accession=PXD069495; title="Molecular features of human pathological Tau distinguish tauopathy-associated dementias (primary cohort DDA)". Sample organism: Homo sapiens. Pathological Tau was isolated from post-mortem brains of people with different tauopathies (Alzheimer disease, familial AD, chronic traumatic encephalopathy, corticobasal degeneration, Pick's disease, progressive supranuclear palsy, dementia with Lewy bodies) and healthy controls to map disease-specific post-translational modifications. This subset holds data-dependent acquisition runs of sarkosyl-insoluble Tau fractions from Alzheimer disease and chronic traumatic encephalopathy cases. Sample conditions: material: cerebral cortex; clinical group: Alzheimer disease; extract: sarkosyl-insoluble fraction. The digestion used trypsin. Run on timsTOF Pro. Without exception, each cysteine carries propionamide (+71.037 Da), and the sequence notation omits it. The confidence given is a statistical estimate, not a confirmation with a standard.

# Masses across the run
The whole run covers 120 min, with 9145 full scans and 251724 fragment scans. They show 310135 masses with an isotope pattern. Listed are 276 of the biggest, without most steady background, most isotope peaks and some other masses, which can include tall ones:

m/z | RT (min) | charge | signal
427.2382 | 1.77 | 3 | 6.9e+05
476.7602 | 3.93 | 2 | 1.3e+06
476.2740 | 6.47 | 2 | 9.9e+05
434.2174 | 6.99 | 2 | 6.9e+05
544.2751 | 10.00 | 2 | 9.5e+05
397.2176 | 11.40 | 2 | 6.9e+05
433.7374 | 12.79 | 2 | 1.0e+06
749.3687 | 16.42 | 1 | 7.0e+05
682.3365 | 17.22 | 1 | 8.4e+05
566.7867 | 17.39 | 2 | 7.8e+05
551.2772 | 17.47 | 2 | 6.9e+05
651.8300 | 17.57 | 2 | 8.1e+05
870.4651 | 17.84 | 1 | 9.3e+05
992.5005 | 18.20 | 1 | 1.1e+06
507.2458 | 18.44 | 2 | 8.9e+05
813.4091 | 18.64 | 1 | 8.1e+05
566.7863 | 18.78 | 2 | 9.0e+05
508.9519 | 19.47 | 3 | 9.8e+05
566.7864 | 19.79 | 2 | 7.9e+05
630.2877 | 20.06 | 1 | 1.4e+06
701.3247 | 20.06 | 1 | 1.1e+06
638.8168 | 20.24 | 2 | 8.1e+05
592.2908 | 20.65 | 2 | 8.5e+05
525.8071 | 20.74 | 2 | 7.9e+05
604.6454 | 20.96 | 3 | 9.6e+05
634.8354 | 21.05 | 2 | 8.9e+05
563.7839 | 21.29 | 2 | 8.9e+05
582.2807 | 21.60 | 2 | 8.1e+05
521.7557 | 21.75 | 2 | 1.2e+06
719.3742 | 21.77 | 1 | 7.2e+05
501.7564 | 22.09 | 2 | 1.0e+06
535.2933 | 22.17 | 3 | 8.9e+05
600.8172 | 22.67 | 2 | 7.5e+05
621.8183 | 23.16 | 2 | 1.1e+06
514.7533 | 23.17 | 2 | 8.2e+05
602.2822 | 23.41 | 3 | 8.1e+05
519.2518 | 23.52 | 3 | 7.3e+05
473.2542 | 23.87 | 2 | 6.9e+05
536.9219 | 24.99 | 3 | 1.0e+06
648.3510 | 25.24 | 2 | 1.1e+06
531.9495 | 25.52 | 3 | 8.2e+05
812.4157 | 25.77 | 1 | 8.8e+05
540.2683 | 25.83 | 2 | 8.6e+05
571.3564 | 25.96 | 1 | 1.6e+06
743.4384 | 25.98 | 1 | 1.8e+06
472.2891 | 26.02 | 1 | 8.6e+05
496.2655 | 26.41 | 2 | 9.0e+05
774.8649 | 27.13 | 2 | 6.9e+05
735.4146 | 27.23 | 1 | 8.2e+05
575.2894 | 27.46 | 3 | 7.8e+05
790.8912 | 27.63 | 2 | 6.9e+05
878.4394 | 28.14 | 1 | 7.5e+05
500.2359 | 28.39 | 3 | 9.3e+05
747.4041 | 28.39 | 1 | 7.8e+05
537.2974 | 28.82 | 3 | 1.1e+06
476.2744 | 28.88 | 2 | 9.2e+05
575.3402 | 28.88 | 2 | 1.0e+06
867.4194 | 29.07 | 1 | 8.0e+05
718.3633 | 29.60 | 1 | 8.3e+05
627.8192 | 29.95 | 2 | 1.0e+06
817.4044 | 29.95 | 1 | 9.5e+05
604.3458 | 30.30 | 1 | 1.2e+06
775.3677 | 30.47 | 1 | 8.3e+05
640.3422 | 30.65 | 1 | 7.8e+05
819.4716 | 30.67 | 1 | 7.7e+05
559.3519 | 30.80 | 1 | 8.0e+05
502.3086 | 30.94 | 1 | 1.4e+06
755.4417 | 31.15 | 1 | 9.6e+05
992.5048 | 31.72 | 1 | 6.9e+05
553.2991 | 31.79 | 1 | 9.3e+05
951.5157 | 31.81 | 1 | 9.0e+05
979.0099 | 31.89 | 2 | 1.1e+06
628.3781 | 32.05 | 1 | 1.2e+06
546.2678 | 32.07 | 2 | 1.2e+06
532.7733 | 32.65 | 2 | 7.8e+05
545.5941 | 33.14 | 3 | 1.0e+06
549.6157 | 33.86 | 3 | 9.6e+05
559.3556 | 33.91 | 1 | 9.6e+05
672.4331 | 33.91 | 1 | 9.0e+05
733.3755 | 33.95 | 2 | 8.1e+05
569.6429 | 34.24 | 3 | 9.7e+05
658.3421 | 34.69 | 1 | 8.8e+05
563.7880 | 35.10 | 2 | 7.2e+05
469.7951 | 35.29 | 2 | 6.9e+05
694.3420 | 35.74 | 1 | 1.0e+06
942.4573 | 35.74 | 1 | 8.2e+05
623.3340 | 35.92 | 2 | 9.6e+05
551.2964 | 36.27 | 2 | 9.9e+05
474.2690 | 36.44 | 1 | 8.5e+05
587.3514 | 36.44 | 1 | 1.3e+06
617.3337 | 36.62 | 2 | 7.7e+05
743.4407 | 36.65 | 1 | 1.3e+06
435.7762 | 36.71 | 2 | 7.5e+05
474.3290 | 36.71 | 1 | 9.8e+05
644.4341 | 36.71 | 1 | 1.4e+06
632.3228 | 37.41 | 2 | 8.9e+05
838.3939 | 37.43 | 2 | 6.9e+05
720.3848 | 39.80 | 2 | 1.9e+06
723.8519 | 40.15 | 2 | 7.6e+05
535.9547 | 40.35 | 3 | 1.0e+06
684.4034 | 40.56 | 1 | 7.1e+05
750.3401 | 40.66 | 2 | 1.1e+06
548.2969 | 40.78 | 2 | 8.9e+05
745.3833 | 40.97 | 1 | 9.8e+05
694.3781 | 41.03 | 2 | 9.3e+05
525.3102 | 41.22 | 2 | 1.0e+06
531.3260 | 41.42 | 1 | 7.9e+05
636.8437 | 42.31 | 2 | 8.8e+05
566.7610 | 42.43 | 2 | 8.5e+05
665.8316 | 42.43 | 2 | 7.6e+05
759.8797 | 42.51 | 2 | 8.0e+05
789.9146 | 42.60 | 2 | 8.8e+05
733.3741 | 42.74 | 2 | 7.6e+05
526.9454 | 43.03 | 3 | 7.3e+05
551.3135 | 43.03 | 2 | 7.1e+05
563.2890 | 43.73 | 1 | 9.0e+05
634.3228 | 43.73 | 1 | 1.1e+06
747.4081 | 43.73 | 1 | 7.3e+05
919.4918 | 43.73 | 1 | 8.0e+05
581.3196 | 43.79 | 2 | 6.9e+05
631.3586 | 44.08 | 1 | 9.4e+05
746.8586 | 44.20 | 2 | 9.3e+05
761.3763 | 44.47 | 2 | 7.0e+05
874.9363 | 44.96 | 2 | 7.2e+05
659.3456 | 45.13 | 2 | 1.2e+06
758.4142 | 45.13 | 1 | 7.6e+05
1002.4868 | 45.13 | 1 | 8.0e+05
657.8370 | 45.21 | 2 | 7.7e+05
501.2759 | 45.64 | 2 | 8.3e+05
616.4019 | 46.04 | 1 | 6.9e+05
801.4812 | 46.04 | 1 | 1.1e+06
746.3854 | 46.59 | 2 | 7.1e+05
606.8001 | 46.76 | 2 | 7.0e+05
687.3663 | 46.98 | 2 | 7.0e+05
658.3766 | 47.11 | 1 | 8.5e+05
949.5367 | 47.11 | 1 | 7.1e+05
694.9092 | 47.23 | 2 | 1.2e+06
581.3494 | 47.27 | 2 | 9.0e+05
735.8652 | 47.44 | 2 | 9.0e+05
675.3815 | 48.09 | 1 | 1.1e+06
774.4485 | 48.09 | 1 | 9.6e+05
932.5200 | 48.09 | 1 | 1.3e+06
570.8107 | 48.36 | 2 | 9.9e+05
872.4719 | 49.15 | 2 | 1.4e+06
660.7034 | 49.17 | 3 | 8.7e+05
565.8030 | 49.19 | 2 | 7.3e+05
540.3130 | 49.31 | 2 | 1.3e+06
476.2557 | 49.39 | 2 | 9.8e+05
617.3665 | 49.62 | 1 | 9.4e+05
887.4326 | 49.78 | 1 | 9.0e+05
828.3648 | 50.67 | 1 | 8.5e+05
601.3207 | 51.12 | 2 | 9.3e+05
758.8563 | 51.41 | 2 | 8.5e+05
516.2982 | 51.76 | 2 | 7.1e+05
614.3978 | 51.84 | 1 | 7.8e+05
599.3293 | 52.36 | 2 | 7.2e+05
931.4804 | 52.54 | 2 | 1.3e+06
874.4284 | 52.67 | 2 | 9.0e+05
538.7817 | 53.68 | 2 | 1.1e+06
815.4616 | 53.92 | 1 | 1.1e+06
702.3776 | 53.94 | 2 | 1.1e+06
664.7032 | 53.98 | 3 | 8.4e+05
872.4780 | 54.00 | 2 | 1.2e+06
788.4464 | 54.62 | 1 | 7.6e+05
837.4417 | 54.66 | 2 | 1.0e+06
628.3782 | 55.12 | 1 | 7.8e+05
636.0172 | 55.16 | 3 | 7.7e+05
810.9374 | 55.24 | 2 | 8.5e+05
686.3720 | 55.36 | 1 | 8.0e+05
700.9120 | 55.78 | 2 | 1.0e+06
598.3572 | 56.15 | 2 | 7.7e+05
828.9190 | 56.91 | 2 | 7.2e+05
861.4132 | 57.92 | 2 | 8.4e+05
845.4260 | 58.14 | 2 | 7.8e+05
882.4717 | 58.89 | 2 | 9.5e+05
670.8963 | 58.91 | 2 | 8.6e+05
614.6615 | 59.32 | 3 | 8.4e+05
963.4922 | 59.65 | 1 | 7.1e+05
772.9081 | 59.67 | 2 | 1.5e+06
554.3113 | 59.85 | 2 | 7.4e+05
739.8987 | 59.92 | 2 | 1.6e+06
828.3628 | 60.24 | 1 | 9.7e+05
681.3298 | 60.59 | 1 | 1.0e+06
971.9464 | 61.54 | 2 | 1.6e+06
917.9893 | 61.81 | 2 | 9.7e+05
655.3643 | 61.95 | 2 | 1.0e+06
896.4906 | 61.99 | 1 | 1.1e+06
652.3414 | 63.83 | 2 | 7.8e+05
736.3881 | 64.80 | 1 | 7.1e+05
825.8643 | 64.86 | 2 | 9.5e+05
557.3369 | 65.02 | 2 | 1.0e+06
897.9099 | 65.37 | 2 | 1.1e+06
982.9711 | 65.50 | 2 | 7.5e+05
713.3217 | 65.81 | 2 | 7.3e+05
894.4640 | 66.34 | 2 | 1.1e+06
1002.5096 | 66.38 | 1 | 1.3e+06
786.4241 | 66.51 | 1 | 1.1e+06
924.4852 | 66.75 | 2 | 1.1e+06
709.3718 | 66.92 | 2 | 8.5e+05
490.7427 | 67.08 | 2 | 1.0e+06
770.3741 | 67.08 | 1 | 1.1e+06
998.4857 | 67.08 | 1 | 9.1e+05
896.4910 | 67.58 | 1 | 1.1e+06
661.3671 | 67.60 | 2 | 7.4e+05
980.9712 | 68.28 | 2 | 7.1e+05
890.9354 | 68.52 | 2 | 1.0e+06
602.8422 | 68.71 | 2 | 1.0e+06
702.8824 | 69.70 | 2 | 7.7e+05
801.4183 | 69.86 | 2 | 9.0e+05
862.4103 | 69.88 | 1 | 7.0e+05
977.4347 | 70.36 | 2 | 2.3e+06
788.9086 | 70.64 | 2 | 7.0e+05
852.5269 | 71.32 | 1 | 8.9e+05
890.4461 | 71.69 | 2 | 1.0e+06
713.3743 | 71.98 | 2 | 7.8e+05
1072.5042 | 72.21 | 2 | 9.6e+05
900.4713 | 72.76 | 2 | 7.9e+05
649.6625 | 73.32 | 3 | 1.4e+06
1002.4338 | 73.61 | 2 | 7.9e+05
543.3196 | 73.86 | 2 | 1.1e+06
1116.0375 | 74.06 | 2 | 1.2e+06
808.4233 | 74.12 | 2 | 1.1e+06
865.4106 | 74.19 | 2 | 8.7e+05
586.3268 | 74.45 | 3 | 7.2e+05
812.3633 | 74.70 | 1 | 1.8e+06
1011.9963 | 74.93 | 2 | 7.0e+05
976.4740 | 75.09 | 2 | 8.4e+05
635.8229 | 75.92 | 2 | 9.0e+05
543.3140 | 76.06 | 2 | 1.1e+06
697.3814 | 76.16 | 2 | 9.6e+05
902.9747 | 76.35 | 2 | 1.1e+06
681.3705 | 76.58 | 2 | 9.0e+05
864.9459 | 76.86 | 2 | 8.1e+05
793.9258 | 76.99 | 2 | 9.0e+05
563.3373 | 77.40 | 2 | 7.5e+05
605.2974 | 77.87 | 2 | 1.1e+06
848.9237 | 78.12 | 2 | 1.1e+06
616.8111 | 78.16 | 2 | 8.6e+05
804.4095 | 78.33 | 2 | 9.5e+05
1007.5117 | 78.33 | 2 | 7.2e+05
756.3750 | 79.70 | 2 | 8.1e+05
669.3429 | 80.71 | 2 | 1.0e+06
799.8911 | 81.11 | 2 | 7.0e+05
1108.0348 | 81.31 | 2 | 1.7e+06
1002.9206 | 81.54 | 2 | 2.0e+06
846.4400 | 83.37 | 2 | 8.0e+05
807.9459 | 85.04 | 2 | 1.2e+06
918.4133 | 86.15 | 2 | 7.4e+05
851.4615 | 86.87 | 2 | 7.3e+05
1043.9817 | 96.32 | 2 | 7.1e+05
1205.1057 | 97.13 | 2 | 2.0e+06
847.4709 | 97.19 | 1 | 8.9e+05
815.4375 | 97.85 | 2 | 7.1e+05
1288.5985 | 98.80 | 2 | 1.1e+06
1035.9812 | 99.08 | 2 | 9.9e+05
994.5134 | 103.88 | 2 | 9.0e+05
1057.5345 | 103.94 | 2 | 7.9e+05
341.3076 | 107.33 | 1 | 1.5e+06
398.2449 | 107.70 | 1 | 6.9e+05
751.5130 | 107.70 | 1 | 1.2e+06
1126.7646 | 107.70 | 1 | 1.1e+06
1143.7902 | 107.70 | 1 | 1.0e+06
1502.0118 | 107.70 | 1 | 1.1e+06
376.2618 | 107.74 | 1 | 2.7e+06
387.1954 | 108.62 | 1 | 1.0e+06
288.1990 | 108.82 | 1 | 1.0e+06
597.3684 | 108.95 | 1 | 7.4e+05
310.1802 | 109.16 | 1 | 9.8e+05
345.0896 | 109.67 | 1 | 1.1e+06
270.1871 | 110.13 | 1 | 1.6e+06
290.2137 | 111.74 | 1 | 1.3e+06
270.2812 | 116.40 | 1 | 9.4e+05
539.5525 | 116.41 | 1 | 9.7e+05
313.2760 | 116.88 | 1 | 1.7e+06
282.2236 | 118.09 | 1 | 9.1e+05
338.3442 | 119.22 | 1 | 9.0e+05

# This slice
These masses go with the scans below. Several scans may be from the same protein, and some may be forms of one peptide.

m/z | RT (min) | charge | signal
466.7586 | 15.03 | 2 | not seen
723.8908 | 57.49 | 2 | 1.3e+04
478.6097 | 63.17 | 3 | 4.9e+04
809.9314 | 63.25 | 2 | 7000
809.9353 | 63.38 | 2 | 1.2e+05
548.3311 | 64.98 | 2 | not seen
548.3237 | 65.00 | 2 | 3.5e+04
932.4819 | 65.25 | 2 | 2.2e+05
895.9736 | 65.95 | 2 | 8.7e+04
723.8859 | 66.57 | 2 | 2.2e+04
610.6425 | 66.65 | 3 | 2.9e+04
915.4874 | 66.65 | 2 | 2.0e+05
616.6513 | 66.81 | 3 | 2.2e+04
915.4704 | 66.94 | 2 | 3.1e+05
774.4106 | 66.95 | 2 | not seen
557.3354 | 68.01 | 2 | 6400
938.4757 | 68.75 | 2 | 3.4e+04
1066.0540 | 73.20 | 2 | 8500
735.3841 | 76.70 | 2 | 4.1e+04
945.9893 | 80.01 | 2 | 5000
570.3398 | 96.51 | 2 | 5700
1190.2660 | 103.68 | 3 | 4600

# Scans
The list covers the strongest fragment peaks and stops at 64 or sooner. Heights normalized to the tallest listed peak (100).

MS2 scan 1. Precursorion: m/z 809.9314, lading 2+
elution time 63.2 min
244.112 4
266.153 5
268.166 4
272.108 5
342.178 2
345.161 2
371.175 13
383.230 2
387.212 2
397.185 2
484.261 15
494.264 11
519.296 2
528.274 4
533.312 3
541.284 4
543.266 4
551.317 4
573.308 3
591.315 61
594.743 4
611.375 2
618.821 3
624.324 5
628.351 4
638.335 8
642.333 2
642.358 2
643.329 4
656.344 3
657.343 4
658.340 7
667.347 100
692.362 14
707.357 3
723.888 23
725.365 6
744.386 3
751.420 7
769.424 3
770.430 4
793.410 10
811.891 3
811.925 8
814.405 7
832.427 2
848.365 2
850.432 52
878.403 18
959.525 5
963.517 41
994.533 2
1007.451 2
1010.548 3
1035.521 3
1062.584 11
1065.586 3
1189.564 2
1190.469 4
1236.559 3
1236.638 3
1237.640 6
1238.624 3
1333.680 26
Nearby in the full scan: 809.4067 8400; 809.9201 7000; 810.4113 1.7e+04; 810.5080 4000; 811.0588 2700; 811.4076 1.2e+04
What it could be: {"ATLPCVLGTTPPSYK": 0.99}
From: Hyaluronan and proteoglycan link protein 2 (HAPLN2, Q9GZV7)
Identified fragments: 244.112 (int. PC-CO) | 268.166 (b3-H2O) | 272.108 (int. PC) | 371.175 (int. PCV) | 383.230 (b4) | 484.261 (int. LPCV) | 494.264 (y4) | 541.284 (int. PCVLG) | 573.308 (y5-H2O) | 591.315 (y5) | 618.821 (y11^2) | 628.351 (a6) | 638.335 (b6-H2O) | 642.333 (int. PCVLGT) | 656.344 (b6) | 658.340 (y12-H2O^2) | 667.347 (y12^2) | 692.362 (y6) | 723.888 (y13^2) | 751.420 (b7-H2O) | 769.424 (b7) | 793.410 (y7) | 832.427 (y8-H2O) | 850.432 (y8) | 963.517 (y9) | 1062.584 (y10) | 1236.638 (y11) | 1333.680 (y12)

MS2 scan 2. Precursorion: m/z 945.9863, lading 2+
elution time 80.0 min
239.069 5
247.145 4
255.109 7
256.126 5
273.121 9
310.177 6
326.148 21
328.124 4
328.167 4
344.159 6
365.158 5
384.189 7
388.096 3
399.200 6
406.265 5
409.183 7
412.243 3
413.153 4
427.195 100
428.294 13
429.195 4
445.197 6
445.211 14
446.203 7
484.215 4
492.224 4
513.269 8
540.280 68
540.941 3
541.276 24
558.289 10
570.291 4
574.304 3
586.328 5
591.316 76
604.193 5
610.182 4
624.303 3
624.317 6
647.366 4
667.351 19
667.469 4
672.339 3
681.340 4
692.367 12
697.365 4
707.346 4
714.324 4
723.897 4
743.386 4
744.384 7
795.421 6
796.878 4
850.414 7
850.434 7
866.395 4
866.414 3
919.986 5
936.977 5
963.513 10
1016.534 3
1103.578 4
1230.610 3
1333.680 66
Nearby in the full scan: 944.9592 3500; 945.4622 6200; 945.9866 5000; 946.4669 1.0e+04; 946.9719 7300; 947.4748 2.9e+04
Relative to scan 1, the neutral mass is about 272.11 Da heavier. Shared peaks include that scan's y5, y6, y8, y9, y12, y12^2 and y13^2.
What it could be: {"[+43.0058]-GATATLPCVLGTTPPSYK": 0.90}
From: Hyaluronan and proteoglycan link protein 2 (HAPLN2, Q9GZV7)
Identified fragments: 255.109 (b3-H2O) | 273.121 (b3) | 310.177 (y2) | 326.148 (b4-H2O) | 344.159 (b4) | 427.195 (b5-H2O) | 445.211 (b5) | 540.280 (b6-H2O) | 558.289 (b6) | 591.316 (y5) | 667.351 (y12^2) | 692.367 (y6) | 723.897 (y13^2) | 850.434 (y8) | 936.977 (parent-H2O^2) | 963.513 (y9) | 1333.680 (y12)

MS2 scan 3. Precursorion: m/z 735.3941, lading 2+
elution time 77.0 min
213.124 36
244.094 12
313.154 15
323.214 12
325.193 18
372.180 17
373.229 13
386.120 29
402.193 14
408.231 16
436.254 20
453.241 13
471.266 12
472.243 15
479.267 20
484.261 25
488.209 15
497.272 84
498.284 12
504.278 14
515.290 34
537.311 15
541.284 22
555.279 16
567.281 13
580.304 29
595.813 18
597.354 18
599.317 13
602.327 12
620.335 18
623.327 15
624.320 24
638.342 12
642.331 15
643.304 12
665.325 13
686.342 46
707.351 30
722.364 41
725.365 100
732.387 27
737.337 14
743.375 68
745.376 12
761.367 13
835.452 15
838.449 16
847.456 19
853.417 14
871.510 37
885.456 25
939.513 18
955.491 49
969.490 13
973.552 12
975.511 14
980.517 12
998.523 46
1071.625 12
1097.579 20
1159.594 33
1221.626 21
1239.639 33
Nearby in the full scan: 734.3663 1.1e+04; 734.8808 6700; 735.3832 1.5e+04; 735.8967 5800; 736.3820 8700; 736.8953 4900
What it could be: {"GATATLPCVLGTTPP": 0.70}
From: Hyaluronan and proteoglycan link protein 2 (HAPLN2, Q9GZV7), if the peptide is right
Identified fragments: 213.124 (y2) | 402.193 (b5) | 472.243 (y5) | 484.261 (int. LPCV) | 497.272 (b6-H2O) | 515.290 (b6) | 541.284 (int. PCVLG) | 642.331 (int. PCVLGT) | 885.456 (b9) | 955.491 (y9) | 980.517 (b10-H2O) | 998.523 (b10) | 1239.639 (b13-H2O)

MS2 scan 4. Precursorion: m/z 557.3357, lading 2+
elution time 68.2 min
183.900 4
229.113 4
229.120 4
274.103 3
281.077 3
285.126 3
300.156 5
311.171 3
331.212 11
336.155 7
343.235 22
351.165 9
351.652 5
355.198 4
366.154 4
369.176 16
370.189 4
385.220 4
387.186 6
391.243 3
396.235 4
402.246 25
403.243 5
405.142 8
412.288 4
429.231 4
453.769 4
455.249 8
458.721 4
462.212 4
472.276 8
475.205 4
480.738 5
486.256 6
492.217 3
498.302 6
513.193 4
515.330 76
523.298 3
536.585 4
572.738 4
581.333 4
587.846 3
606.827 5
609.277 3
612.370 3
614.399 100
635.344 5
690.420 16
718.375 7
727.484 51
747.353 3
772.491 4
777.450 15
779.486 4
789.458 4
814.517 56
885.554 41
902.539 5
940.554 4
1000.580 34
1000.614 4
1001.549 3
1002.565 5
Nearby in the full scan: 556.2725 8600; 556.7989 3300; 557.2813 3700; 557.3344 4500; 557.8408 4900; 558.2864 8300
What it could be: {"LDASLVIAGVR": 0.99}
From: Hyaluronan and proteoglycan link protein 2 (HAPLN2, Q9GZV7)
Identified fragments: 229.120 (b2) | 274.103 (int. DAS) | 300.156 (b3) | 331.212 (y3) | 369.176 (b4-H2O) | 385.220 (y4-NH3) | 387.186 (b4) | 402.246 (y4) | 498.302 (y5-NH3) | 515.330 (y5) | 581.333 (b6-H2O) | 614.399 (y6) | 727.484 (y7) | 814.517 (y8) | 885.554 (y9) | 1000.580 (y10)

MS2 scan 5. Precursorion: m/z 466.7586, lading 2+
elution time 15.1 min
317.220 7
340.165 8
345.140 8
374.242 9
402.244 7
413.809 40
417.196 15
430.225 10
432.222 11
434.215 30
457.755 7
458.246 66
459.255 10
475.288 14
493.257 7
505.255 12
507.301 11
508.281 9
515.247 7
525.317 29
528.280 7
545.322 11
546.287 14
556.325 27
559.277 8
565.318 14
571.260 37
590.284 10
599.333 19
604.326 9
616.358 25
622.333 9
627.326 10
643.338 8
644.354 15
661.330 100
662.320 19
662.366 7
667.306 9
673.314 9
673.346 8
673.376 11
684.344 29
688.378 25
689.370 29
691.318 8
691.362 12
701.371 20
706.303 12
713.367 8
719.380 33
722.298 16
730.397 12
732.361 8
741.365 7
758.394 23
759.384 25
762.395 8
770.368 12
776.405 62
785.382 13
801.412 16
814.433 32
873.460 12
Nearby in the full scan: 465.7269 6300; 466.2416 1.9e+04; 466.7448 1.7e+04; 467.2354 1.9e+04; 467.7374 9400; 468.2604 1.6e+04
What it could be: {"RGYGPLGGR": 0.99}
From: Hyaluronan and proteoglycan link protein 2 (HAPLN2, Q9GZV7)
Identified fragments: 402.244 (y4) | 417.196 (b4-NH3) | 434.215 (b4) | 457.755 (parent-H2O^2) | 458.246 (parent-NH3^2) | 556.325 (y6) | 616.358 (a6) | 627.326 (b6-NH3) | 644.354 (b6) | 673.376 (a7) | 684.344 (b7-NH3) | 701.371 (b7) | 719.380 (y7) | 730.397 (a8) | 741.365 (b8-NH3) | 758.394 (b8) | 759.384 (y8-NH3) | 776.405 (y8)

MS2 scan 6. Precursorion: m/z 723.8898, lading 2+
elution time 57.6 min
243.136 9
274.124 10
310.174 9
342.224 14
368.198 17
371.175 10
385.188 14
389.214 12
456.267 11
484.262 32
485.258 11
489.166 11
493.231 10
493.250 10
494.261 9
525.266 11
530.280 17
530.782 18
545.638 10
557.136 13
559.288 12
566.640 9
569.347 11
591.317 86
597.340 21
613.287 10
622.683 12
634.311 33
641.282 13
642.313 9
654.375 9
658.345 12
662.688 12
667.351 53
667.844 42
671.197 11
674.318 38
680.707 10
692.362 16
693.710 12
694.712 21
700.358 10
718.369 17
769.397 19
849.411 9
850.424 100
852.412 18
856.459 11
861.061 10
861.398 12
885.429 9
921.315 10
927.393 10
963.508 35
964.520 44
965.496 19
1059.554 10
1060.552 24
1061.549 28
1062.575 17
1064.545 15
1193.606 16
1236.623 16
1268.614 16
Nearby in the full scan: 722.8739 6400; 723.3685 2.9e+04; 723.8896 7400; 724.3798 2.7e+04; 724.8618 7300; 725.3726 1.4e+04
Relative to scan 1, the neutral mass is about 172.08 Da lighter. Shared peaks include scan 1's y4, y5, y6, y8, y9, y10, y11 and y12^2. Moved by the same mass: that scan's b6 to 484.262 (b4 here), b7 to 597.340 (b5 here).
What it could be: {"LPCVLGTTPPSYK": 0.99}
From: Hyaluronan and proteoglycan link protein 2 (HAPLN2, Q9GZV7)
Identified fragments: 310.174 (y2) | 371.175 (int. PCV) | 385.188 (b3) | 484.262 (b4) | 494.261 (y4) | 569.347 (a5) | 591.317 (y5) | 597.340 (b5) | 654.375 (b6) | 658.345 (y12-H2O^2) | 667.351 (y12^2) | 692.362 (y6) | 850.424 (y8) | 856.459 (b8) | 963.508 (y9) | 1062.575 (y10) | 1236.623 (y11)

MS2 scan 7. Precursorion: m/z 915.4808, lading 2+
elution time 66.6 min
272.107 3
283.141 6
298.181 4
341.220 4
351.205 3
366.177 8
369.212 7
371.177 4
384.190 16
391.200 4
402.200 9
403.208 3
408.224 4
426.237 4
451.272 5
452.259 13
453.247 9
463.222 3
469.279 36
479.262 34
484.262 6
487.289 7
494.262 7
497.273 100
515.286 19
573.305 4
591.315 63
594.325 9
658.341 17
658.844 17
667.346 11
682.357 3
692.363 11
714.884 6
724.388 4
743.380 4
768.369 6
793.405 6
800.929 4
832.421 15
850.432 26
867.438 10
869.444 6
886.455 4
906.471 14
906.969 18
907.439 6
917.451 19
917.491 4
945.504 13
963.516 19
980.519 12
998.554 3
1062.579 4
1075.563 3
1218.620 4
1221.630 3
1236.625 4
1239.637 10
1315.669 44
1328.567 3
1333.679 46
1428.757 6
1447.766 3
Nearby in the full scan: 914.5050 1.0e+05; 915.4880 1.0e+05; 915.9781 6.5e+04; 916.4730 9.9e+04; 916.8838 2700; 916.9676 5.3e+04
What it could be: {"GATAT[-18.0106]LPCVLGTTPPSYK": 0.20, "GAT[-18.0106]ATLPCVLGTTPPSYK": 0.10}
From: Hyaluronan and proteoglycan link protein 2 (HAPLN2, Q9GZV7), if the peptide is right
Identified fragments under the best match: 272.107 (int. PC) | 283.141 (b4-H2O) | 366.177 (b5-H2O) | 369.212 (int. TAT[-18.0106]L) | 371.177 (int. PCV) | 384.190 (b5) | 469.279 (a6) | 479.262 (b6-H2O) | 484.262 (int. LPCV) | 494.262 (y4) | 497.273 (b6) | 573.305 (y5-H2O) | 591.315 (y5) | 594.325 (b7) | 658.341 (y12-H2O^2) | 658.844 (y12-NH3^2) | 667.346 (y12^2) | 692.363 (y6) | 714.884 (y13-H2O^2) | 768.369 (b8) | 793.405 (y7) | 800.929 (y15^2) | 832.421 (y8-H2O) | 850.432 (y8) | 867.438 (b9) | 906.471 (parent-H2O^2) | 906.969 (parent-NH3^2) | 945.504 (y9-H2O) | 963.516 (y9) | 980.519 (b10) | 1062.579 (y10) | 1218.620 (y11-H2O) | 1221.630 (b13-H2O) | 1236.625 (y11) | 1239.637 (b13) | 1315.669 (y12-H2O) | 1333.679 (y12) | 1428.757 (y13-H2O)

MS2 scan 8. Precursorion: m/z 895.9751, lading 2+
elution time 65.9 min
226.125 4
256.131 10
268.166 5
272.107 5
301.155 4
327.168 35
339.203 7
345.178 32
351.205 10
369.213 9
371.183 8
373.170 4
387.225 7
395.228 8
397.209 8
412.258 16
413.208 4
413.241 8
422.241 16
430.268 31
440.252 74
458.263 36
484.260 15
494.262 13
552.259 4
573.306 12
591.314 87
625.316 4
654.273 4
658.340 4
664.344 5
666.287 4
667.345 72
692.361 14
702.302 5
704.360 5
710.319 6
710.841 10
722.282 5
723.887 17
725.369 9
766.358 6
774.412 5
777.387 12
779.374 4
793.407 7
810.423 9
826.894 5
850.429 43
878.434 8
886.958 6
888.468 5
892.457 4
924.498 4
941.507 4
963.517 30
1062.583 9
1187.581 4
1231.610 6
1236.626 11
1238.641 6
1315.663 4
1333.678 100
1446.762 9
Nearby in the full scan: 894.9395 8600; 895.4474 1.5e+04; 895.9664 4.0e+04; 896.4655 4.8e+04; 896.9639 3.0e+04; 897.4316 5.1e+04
Against scan 1, the neutral mass is about 172.09 Da heavier. Shared peaks include that scan's y7, y8, y9, y10, y11, y12, y12^2 and y13^2. Moved by the same mass: scan 1's b7 to 941.507 (b9 here).
What it could be: {"ATATLPCVLGTTPPSYK": 0.99}
From: Hyaluronan and proteoglycan link protein 2 (HAPLN2, Q9GZV7)
Identified fragments: 272.107 (int. PC) | 327.168 (b4-H2O) | 345.178 (b4) | 387.225 (int. TATL) | 397.209 (y3) | 430.268 (a5) | 440.252 (b5-H2O) | 458.263 (b5) | 484.260 (int. LPCV) | 494.262 (y4) | 573.306 (y5-H2O) | 591.314 (y5) | 658.340 (y12-H2O^2) | 667.345 (y12^2) | 692.361 (y6) | 723.887 (y13^2) | 774.412 (y14^2) | 793.407 (y7) | 810.423 (b8-H2O) | 850.429 (y8) | 886.958 (parent-H2O^2) | 941.507 (b9) | 963.517 (y9) | 1062.583 (y10) | 1236.626 (y11) | 1315.663 (y12-H2O) | 1333.678 (y12) | 1446.762 (y13)

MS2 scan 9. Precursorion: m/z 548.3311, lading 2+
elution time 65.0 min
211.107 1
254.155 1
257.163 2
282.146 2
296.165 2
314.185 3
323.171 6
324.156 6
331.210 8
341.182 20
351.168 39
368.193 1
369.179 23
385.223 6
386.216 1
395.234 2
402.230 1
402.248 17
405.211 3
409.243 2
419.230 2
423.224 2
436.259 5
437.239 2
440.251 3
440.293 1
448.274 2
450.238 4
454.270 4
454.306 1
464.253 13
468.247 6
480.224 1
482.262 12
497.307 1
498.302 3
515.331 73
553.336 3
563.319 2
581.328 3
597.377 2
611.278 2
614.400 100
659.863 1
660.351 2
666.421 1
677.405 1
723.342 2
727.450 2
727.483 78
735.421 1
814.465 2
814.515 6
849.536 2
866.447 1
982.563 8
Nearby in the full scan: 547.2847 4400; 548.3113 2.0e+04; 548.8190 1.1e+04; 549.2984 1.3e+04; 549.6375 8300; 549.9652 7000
Against scan 4, the neutral mass is about 18.01 Da lighter. Shared peaks include scan 4's y3, y4, y5, y6, y7 and y8. Moved by the same mass: that scan's b2 to 211.107, b3 to 282.146, b4 to 369.179, y10 to 982.563.
What it could be: {"LD[-18.0106]ASLVIAGVR": 0.85}
From: Hyaluronan and proteoglycan link protein 2 (HAPLN2, Q9GZV7)
Identified fragments: 211.107 (b2) | 257.163 (y2-NH3) | 282.146 (b3) | 314.185 (y3-NH3) | 331.210 (y3) | 341.182 (a4) | 351.168 (b4-H2O) | 369.179 (b4) | 385.223 (y4-NH3) | 402.248 (y4) | 454.270 (a5) | 464.253 (b5-H2O) | 482.262 (b5) | 498.302 (y5-NH3) | 515.331 (y5) | 553.336 (a6) | 563.319 (b6-H2O) | 581.328 (b6) | 597.377 (y6-NH3) | 614.400 (y6) | 727.483 (y7) | 814.515 (y8) | 982.563 (y10)

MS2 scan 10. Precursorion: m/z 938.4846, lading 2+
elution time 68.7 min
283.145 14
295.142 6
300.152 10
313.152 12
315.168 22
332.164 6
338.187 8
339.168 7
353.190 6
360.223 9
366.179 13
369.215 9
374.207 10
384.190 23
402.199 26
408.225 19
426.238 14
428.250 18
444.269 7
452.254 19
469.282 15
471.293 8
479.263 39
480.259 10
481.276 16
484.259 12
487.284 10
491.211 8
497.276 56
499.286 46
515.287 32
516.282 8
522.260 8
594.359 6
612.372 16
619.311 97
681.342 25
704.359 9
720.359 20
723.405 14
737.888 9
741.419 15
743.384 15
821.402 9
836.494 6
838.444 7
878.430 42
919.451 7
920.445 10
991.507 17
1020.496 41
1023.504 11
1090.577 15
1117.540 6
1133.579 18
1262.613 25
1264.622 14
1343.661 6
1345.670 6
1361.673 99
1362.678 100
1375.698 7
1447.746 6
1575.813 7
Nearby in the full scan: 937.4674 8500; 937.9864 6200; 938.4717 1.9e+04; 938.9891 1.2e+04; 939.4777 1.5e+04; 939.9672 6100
What it could be: {"GATATLPCVLGTTPPS[+27.9949]YK": 0.85}
From: Hyaluronan and proteoglycan link protein 2 (HAPLN2, Q9GZV7)
Identified fragments: 283.145 (b4-H2O) | 374.207 (a5) | 384.190 (b5-H2O) | 402.199 (b5) | 484.259 (int. LPCV) | 497.276 (b6-H2O) | 515.287 (b6) | 522.260 (y4) | 619.311 (y5) | 681.342 (y12^2) | 720.359 (y6) | 737.888 (y13^2) | 821.402 (y7) | 878.430 (y8) | 991.507 (y9) | 1090.577 (y10) | 1264.622 (y11) | 1343.661 (y12-H2O) | 1361.673 (y12) | 1362.678 (y12 isotope) | 1575.813 (y14)

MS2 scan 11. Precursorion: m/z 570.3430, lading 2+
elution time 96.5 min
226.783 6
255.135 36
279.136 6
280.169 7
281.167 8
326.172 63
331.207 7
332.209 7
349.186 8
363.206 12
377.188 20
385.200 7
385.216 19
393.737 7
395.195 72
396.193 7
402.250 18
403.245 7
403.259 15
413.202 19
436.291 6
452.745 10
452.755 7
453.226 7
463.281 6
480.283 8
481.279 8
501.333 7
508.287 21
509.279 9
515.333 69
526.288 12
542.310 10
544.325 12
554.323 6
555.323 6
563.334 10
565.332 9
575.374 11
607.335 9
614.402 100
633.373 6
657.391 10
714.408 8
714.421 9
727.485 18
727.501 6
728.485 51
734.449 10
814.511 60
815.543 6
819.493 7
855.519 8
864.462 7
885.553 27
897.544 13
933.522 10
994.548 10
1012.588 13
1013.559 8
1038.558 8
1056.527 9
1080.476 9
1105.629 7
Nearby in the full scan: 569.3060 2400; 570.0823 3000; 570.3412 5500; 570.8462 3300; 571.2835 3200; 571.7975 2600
Relative to scan 4, the neutral mass is about 26.01 Da heavier. Shared peaks include that scan's y3, y4, y5, y6, y7, y8 and y9. Shifted by that mass: scan 4's b2 to 255.135, b3 to 326.172, b4 to 413.202.
What it could be: {"[+26.0157]-LDASLVIAGVR": 0.90}
From: Hyaluronan and proteoglycan link protein 2 (HAPLN2, Q9GZV7)
Identified fragments: 255.135 (b2) | 326.172 (b3) | 331.207 (y3) | 385.216 (y4-NH3) | 395.195 (b4-H2O) | 402.250 (y4) | 413.202 (b4) | 515.333 (y5) | 526.288 (b5) | 614.402 (y6) | 727.485 (y7) | 814.511 (y8) | 885.553 (y9)

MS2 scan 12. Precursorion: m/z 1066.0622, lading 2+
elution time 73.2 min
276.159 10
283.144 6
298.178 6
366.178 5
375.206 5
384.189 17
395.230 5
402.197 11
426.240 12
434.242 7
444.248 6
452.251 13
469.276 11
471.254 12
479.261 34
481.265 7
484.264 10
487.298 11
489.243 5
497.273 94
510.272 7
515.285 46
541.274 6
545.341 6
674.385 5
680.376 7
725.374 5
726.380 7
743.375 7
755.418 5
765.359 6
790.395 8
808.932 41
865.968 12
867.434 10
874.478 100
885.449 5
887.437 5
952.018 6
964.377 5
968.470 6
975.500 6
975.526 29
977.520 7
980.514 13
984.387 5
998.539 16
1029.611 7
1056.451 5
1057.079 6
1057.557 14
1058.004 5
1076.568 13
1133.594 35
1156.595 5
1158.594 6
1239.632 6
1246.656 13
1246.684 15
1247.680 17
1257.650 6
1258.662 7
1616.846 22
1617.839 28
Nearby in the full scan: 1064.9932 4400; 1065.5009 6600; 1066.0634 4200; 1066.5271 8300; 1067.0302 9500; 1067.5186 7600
What it could be: {"GATATLPCVLGTTPPS[+27.9949]YKVR": 0.25, "GATATLPCVLGTTPPSYK[+27.9949]VR": 0.15}
From: Hyaluronan and proteoglycan link protein 2 (HAPLN2, Q9GZV7), if the peptide is right
Identified fragments under the best match: 283.144 (b4-H2O) | 384.189 (b5-H2O) | 402.197 (b5) | 497.273 (b6-H2O) | 515.285 (b6) | 680.376 (y5) | 808.932 (y14^2) | 867.434 (b9-H2O) | 874.478 (y7) | 885.449 (b9) | 975.526 (y8) | 980.514 (b10-H2O) | 998.539 (b10) | 1057.557 (parent-NH3^2) | 1076.568 (y9) | 1133.594 (y10) | 1156.595 (b12) | 1239.632 (b13-H2O) | 1246.684 (y11) | 1247.680 (y11 isotope) | 1257.650 (b13) | 1258.662 (b13 isotope) | 1616.846 (y14) | 1617.839 (y14 isotope)

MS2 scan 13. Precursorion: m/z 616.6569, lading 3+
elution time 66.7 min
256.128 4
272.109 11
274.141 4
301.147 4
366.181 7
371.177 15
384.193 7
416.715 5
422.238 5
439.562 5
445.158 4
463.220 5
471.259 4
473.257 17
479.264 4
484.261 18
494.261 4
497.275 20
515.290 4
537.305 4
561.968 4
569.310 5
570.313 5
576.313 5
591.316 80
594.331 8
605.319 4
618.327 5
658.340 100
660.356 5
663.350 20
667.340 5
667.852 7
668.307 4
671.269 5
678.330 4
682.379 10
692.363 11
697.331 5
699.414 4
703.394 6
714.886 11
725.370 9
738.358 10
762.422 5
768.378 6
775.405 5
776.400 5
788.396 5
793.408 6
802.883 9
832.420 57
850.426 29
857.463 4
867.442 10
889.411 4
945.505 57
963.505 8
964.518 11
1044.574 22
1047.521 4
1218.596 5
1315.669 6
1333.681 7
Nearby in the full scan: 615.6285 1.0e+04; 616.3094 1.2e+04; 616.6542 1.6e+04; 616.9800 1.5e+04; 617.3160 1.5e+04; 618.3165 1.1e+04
Compared with scan 10, the neutral mass is about 28.01 Da lighter. Shared peaks include that scan's b6. Shifted by that mass: scan 10's y4 to 494.261, y5 to 591.316, y6 to 692.363, y7 to 793.408, y8 to 850.426.
What it could be: {"GATATLPCVLGTTPPSYK": 0.90}
From: Hyaluronan and proteoglycan link protein 2 (HAPLN2, Q9GZV7)
Identified fragments: 256.128 (int. TAT-H2O) | 274.141 (int. TAT) | 301.147 (b4) | 371.177 (int. PCV) | 384.193 (b5-H2O) | 416.715 (y8-H2O^2) | 473.257 (y9-H2O^2) | 484.261 (int. LPCV) | 494.261 (y4) | 497.275 (b6-H2O) | 515.290 (b6) | 591.316 (y5) | 594.331 (b7-H2O) | 658.340 (y12-H2O^2) | 667.340 (y12^2) | 692.363 (y6) | 714.886 (y13-H2O^2) | 768.378 (b8-H2O) | 775.405 (y7-H2O) | 793.408 (y7) | 832.420 (y8-H2O) | 850.426 (y8) | 867.442 (b9-H2O) | 945.505 (y9-H2O) | 963.505 (y9) | 1044.574 (y10-H2O) | 1218.596 (y11-H2O) | 1315.669 (y12-H2O) | 1333.681 (y12)

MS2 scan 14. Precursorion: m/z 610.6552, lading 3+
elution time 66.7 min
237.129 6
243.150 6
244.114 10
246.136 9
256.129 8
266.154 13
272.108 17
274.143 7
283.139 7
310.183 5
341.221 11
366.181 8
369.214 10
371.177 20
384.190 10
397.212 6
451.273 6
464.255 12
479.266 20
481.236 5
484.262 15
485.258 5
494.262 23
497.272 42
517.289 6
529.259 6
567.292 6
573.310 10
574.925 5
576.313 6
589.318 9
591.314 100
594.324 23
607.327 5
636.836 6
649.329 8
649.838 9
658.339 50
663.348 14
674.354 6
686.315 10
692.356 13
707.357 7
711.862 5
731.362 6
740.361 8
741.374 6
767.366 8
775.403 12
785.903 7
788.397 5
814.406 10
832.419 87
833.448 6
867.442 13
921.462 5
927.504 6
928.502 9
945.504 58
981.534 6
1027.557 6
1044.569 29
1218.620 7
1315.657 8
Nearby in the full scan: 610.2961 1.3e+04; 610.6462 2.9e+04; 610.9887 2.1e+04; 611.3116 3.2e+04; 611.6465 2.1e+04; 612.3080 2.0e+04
Against scan 13, this peptide measures about 18.01 Da lighter. The peaks in common include scan 13's y4, y5 and y6. Moved by the same mass, divided by the ion's charge: that scan's y7 to 775.403, y8 to 832.419, y9 to 945.504, y12 to 1315.657, y12^2 to 658.339.
What it could be: {"GATATLPCVLGT[-18.0106]TPPSYK": 0.80, "GATATLPCVLGTT[-18.0106]PPSYK": 0.10}
From: Hyaluronan and proteoglycan link protein 2 (HAPLN2, Q9GZV7)
Identified fragments under the best match: 272.108 (int. PC) | 283.139 (b4-H2O) | 371.177 (int. PCV) | 384.190 (b5-H2O) | 397.212 (y3) | 464.255 (y9-H2O^2) | 484.262 (int. LPCV) | 494.262 (y4) | 497.272 (b6-H2O) | 573.310 (y5-H2O) | 591.314 (y5) | 594.324 (b7-H2O) | 649.329 (y12-H2O^2) | 658.339 (y12^2) | 674.354 (y6-H2O) | 692.356 (y6) | 775.403 (y7) | 814.406 (y8-H2O) | 832.419 (y8) | 867.442 (b9-H2O) | 927.504 (y9-H2O) | 945.504 (y9) | 1027.557 (y10-NH3) | 1044.569 (y10) | 1218.620 (y11) | 1315.657 (y12)

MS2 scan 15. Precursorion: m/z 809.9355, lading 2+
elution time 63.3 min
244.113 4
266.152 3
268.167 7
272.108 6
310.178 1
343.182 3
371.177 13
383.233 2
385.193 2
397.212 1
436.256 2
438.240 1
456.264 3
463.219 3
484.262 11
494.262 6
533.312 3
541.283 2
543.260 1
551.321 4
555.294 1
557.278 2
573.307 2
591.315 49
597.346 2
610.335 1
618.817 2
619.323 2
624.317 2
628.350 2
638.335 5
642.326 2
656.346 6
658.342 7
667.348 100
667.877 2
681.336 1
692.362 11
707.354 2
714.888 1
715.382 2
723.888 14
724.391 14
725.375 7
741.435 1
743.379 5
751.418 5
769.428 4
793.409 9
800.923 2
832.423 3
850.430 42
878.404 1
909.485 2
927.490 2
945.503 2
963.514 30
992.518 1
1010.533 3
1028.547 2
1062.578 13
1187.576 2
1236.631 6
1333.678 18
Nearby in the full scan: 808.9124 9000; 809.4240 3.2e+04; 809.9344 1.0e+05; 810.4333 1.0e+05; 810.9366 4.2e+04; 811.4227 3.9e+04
The same precursor as scan 1 and at about the same time. Shared peaks include that scan's y8, y9, y10, y11, y11^2, y12, y12^2 and y13^2.
What it could be: {"ATLPCVLGTTPPSYK": 0.99}
From: Hyaluronan and proteoglycan link protein 2 (HAPLN2, Q9GZV7)
Identified fragments: 244.113 (int. PC-CO) | 268.167 (b3-H2O) | 272.108 (int. PC) | 310.178 (y2) | 371.177 (int. PCV) | 383.233 (b4) | 385.193 (int. LPC) | 397.212 (y3) | 484.262 (int. LPCV) | 494.262 (y4) | 541.283 (int. PCVLG) | 557.278 (b5) | 573.307 (y5-H2O) | 591.315 (y5) | 618.817 (y11^2) | 619.323 (y11^2 isotope) | 628.350 (a6) | 638.335 (b6-H2O) | 642.326 (int. PCVLGT) | 656.346 (b6) | 658.342 (y12-H2O^2) | 667.348 (y12^2) | 692.362 (y6) | 714.888 (y13-H2O^2) | 715.382 (y13-NH3^2) | 723.888 (y13^2) | 724.391 (y13^2 isotope) | 741.435 (a7) | 751.418 (b7-H2O) | 769.428 (b7) | 793.409 (y7) | 800.923 (parent-H2O^2) | 832.423 (y8-H2O) | 850.430 (y8) | 909.485 (b9-H2O) | 927.490 (b9) | 945.503 (y9-H2O) | 963.514 (y9) | 1010.533 (b10-H2O) | 1028.547 (b10) | 1062.578 (y10) | 1236.631 (y11) | 1333.678 (y12)

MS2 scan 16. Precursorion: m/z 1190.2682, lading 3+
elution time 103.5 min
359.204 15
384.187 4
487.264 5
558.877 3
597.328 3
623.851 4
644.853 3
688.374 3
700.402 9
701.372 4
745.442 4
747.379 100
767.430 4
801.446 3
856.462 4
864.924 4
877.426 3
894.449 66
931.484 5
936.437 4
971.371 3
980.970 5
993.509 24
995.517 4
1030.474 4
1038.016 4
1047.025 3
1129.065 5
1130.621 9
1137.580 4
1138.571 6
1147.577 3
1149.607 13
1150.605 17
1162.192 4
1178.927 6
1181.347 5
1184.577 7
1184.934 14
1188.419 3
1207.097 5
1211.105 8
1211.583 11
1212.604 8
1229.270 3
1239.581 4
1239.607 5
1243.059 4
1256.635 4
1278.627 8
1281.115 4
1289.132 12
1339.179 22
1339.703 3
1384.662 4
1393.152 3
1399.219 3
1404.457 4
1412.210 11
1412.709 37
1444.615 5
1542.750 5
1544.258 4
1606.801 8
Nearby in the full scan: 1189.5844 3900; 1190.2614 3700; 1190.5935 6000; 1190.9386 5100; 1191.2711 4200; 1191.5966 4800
What it could be: {"YRCELINGIEDESVALTLSLEGVVFPYQPSR": 0.60}
From: Hyaluronan and proteoglycan link protein 2 (HAPLN2, Q9GZV7), if the peptide is right
Identified fragments: 359.204 (y3) | 487.264 (y4) | 747.379 (y6) | 877.426 (y7-NH3) | 894.449 (y7) | 980.970 (b17-NH3^2) | 993.509 (y8) | 1137.580 (b20-NH3^2) | 1149.607 (y10) | 1150.605 (y10 isotope)

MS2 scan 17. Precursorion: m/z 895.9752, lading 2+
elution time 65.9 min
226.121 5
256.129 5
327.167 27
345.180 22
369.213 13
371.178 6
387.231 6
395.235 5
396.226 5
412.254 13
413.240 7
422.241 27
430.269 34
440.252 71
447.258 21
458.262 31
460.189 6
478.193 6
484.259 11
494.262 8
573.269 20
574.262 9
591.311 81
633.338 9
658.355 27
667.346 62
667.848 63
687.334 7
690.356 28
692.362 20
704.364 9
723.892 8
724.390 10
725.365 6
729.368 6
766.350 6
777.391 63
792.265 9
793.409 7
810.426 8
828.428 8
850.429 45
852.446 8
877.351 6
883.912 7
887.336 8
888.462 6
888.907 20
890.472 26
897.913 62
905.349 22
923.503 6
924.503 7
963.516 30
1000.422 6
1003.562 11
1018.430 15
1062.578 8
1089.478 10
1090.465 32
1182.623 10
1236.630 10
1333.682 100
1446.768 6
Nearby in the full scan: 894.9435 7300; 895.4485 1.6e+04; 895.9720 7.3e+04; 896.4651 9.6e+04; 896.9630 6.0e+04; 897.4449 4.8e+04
The same precursor as scan 8 and at about the same time. Shared peaks include scan 8's y8, y9, y10, y11, y12, y12^2, y13 and y13^2.
What it could be: {"ATATLPCVLGTTPPSYK": 0.99}
From: Hyaluronan and proteoglycan link protein 2 (HAPLN2, Q9GZV7)
Identified fragments: 226.121 (b3-H2O) | 327.167 (b4-H2O) | 345.180 (b4) | 371.178 (int. PCV) | 430.269 (a5) | 440.252 (b5-H2O) | 458.262 (b5) | 484.259 (int. LPCV) | 494.262 (y4) | 591.311 (y5) | 667.346 (y12^2) | 667.848 (y12^2 isotope) | 692.362 (y6) | 723.892 (y13^2) | 724.390 (y13^2 isotope) | 729.368 (b7) | 793.409 (y7) | 810.426 (b8-H2O) | 828.428 (b8) | 850.429 (y8) | 923.503 (b9-H2O) | 924.503 (b9-H2O isotope) | 963.516 (y9) | 1062.578 (y10) | 1182.623 (b12-H2O) | 1236.630 (y11) | 1333.682 (y12) | 1446.768 (y13)

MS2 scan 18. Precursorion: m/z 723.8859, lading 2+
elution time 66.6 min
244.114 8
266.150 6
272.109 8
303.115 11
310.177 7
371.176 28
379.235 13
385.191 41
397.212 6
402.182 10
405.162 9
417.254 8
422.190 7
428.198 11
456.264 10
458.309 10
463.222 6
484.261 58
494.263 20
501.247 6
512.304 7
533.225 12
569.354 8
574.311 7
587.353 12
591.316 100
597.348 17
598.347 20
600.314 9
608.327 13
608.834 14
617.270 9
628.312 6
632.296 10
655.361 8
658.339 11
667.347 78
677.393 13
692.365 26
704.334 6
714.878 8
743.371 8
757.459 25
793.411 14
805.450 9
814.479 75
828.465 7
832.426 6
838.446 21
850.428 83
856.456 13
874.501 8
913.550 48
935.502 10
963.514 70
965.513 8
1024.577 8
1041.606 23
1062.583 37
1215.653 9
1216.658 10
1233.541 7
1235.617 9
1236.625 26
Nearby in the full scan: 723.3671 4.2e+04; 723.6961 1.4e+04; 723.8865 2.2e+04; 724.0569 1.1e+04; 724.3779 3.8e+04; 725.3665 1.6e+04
The same precursor as scan 6, but 9 min later. Recurring here: that scan's y4, y5, y6, y8, y9, y10, y11 and y12^2.
What it could be: {"LPCVLGTTPPSYK": 0.99}
From: Hyaluronan and proteoglycan link protein 2 (HAPLN2, Q9GZV7)
Identified fragments: 244.114 (int. PC-CO) | 272.109 (int. PC) | 310.177 (y2) | 371.176 (int. PCV) | 385.191 (b3) | 397.212 (y3) | 456.264 (a4) | 484.261 (b4) | 494.263 (y4) | 569.354 (a5) | 591.316 (y5) | 597.348 (b5) | 658.339 (y12-H2O^2) | 667.347 (y12^2) | 692.365 (y6) | 714.878 (parent-H2O^2) | 793.411 (y7) | 828.465 (a8) | 832.426 (y8-H2O) | 838.446 (b8-H2O) | 850.428 (y8) | 856.456 (b8) | 935.502 (b9-H2O) | 963.514 (y9) | 1062.583 (y10) | 1236.625 (y11)

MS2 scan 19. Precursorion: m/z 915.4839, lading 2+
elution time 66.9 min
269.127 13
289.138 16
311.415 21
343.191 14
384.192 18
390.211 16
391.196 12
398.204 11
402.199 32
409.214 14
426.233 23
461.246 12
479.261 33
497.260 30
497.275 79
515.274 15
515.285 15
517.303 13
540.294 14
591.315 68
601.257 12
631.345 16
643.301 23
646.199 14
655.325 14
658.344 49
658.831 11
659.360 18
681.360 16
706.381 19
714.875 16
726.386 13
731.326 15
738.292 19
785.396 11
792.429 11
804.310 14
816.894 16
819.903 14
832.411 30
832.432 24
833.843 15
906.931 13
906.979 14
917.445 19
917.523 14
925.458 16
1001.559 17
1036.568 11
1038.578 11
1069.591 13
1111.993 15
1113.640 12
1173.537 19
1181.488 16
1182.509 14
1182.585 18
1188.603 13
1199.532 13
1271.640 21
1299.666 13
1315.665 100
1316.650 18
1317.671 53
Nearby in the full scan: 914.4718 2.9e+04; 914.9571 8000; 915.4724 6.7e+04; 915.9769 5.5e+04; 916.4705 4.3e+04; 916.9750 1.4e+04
What it could be: {"GATATLPCVLGTT[-18.0106]PPSYK": 0.20, "GATATLPCVLGT[-18.0106]TPPSYK": 0.20}
From: Hyaluronan and proteoglycan link protein 2 (HAPLN2, Q9GZV7), if the peptide is right
Identified fragments under the best match: 384.192 (b5-H2O) | 402.199 (b5) | 497.275 (b6-H2O) | 515.285 (b6) | 591.315 (y5) | 658.344 (y12^2) | 706.381 (y13-NH3^2) | 714.875 (y13^2) | 832.411 (y8) | 906.979 (parent-NH3^2) | 1315.665 (y12)

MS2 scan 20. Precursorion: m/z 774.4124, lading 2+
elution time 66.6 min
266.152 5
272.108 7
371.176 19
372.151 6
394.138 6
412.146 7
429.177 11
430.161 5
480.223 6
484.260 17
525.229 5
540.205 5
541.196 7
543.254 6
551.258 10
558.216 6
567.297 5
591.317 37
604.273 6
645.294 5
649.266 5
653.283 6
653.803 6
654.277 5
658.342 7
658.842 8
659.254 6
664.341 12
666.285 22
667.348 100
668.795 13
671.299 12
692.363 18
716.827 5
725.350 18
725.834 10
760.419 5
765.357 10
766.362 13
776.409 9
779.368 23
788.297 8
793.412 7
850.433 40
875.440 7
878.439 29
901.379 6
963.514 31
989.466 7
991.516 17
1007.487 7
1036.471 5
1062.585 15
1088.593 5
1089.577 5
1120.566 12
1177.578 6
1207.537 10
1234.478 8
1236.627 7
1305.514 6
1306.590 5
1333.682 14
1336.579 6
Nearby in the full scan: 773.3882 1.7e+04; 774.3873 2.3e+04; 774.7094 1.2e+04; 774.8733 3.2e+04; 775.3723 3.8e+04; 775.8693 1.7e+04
Against scan 1, this peptide measures about 71.04 Da lighter. Shared peaks include scan 1's y6, y7, y8, y9, y10, y11, y12 and y12^2.
What it could be: {"TLPCVLGTTPPSYK": 0.99}
From: Hyaluronan and proteoglycan link protein 2 (HAPLN2, Q9GZV7)
Identified fragments: 371.176 (int. PCV) | 484.260 (int. LPCV) | 567.297 (b5-H2O) | 591.317 (y5) | 658.342 (y12-H2O^2) | 658.842 (y12-NH3^2) | 667.348 (y12^2) | 692.363 (y6) | 793.412 (y7) | 850.433 (y8) | 963.514 (y9) | 1062.585 (y10) | 1236.627 (y11) | 1333.682 (y12)

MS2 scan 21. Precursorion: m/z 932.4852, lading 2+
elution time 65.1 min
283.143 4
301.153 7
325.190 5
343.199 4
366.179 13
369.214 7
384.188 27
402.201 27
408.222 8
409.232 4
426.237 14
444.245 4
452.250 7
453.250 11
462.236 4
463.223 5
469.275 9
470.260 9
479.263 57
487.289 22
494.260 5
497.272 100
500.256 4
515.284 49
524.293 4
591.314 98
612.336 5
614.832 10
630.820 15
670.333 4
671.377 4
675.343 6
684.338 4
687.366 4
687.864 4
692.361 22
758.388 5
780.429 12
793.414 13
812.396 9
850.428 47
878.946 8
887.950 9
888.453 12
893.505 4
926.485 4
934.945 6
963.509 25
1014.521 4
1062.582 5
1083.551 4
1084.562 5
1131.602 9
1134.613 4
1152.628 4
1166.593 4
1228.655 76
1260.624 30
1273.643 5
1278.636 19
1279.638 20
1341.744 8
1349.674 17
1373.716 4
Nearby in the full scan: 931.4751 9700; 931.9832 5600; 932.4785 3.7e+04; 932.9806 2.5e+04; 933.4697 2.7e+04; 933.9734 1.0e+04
Against scan 13, this peptide measures about 16.01 Da heavier. Shared peaks include scan 13's b4, b6, y4, y5, y6, y7, y8 and y9. Shifted by that mass, divided by the ion's charge: that scan's y12 to 1349.674, y12^2 to 675.343.
What it could be: {"GATATLP[+15.9949]CVLGTTPPSYK": 0.75}
From: Hyaluronan and proteoglycan link protein 2 (HAPLN2, Q9GZV7), if the peptide is right
Identified fragments: 283.143 (b4-H2O) | 301.153 (b4) | 384.188 (b5-H2O) | 402.201 (b5) | 487.289 (a6) | 494.260 (y4) | 497.272 (b6-H2O) | 500.256 (int. LP[+15.9949]CV) | 515.284 (b6) | 591.314 (y5) | 675.343 (y12^2) | 692.361 (y6) | 793.414 (y7) | 850.428 (y8) | 963.509 (y9) | 1014.521 (b10) | 1062.582 (y10) | 1273.643 (b13) | 1349.674 (y12)

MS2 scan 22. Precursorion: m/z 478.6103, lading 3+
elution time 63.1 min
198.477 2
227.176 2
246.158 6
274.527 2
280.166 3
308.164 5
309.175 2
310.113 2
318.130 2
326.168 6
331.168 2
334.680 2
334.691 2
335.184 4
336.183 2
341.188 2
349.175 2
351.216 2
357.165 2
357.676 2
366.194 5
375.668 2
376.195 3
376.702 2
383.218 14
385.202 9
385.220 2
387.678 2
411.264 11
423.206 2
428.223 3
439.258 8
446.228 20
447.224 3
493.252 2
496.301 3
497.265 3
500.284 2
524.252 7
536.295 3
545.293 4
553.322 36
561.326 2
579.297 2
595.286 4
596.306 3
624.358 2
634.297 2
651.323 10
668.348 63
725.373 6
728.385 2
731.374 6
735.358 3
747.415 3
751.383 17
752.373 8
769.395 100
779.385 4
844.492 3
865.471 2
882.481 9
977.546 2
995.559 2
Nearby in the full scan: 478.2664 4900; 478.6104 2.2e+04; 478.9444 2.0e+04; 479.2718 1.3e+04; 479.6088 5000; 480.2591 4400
What it could be: {"ETLILITN[-17.0265]GLHAR": 0.75}
From: Hyaluronan and proteoglycan link protein 2 (HAPLN2, Q9GZV7), if the peptide is right
Identified fragments: 246.158 (y2) | 326.168 (b3-H2O) | 366.194 (y3-NH3) | 376.195 (y7^2) | 383.218 (y3) | 439.258 (b4-H2O) | 496.301 (y4) | 536.295 (y5-NH3) | 553.322 (y5) | 751.383 (y7) | 977.546 (y9)

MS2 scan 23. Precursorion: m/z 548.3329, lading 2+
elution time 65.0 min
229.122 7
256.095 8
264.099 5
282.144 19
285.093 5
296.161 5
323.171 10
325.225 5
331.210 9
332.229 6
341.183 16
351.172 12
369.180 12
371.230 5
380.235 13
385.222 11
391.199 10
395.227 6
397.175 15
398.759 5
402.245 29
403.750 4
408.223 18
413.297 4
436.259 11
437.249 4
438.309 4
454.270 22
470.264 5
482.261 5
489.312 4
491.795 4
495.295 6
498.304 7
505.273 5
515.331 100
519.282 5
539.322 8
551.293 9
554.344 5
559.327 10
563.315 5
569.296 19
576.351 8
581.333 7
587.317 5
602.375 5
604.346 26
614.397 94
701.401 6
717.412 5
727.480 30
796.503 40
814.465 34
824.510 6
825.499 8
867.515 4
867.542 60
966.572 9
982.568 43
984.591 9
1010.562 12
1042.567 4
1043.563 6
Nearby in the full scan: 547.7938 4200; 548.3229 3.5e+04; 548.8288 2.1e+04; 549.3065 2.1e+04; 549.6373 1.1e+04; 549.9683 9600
The same precursor as scan 9 and at about the same time. A modification may sit on another residue here, which would move the fragments between the two sites. Recurring here: scan 9's b5, b6, y3, y4, y5, y6, y7 and y10.
What it could be: {"LDAS[-18.0106]LVIAGVR": 0.90}
From: Hyaluronan and proteoglycan link protein 2 (HAPLN2, Q9GZV7)
Identified fragments: 229.122 (b2) | 256.095 (int. DAS[-18.0106]) | 282.144 (b3-H2O) | 331.210 (y3) | 341.183 (a4) | 351.172 (b4-H2O) | 369.180 (b4) | 385.222 (y4-NH3) | 398.759 (y8^2) | 402.245 (y4) | 454.270 (a5) | 482.261 (b5) | 491.795 (y10^2) | 498.304 (y5-NH3) | 515.331 (y5) | 539.322 (parent-H2O^2) | 563.315 (b6-H2O) | 581.333 (b6) | 614.397 (y6) | 727.480 (y7) | 796.503 (y8) | 867.542 (y9) | 982.568 (y10)

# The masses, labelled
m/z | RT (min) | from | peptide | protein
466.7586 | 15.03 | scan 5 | RGYGPLGGR | HAPLN2
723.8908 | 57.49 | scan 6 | LPCVLGTTPPSYK | HAPLN2
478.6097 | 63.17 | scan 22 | ETLILITN[-17.0265]GLHAR (uncertain) | HAPLN2, if the peptide is right
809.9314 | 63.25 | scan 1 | ATLPCVLGTTPPSYK | HAPLN2
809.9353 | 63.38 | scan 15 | ATLPCVLGTTPPSYK | HAPLN2
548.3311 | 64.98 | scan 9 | LD[-18.0106]ASLVIAGVR | HAPLN2
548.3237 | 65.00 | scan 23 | LDAS[-18.0106]LVIAGVR | HAPLN2
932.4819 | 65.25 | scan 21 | GATATLP[+15.9949]CVLGTTPPSYK (uncertain) | HAPLN2, if the peptide is right
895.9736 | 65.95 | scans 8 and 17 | ATATLPCVLGTTPPSYK | HAPLN2
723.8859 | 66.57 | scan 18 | LPCVLGTTPPSYK | HAPLN2
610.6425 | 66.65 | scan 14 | GATATLPCVLGT[-18.0106]TPPSYK (site uncertain) | HAPLN2
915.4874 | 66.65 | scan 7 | GATAT[-18.0106]LPCVLGTTPPSYK (only a guess) | HAPLN2, if the peptide is right
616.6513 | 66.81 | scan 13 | GATATLPCVLGTTPPSYK | HAPLN2
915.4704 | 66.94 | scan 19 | GATATLPCVLGTT[-18.0106]PPSYK (only a guess) | HAPLN2, if the peptide is right
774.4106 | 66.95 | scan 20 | TLPCVLGTTPPSYK | HAPLN2
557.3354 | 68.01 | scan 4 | LDASLVIAGVR | HAPLN2
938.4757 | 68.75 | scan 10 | GATATLPCVLGTTPPS[+27.9949]YK | HAPLN2
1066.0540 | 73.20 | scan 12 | GATATLPCVLGTTPPS[+27.9949]YKVR (only a guess) | HAPLN2, if the peptide is right
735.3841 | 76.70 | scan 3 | GATATLPCVLGTTPP (uncertain) | HAPLN2, if the peptide is right
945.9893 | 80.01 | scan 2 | [+43.0058]-GATATLPCVLGTTPPSYK | HAPLN2
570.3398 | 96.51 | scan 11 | [+26.0157]-LDASLVIAGVR | HAPLN2
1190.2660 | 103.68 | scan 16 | YRCELINGIEDESVALTLSLEGVVFPYQPSR (uncertain) | HAPLN2, if the peptide is right

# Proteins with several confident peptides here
- Scans 1, 2, 4, 5, 6, 8, 9, 10, 11, 13, 14, 15, 17, 18, 20 and 23: 7 peptides of Hyaluronan and proteoglycan link protein 2 (HAPLN2, Q9GZV7). These scans cover residues 50-67, 92-100 and 109-119 of its 340 residues. Scans 3, 7, 12, 16, 19, 21 and 22 may belong here too.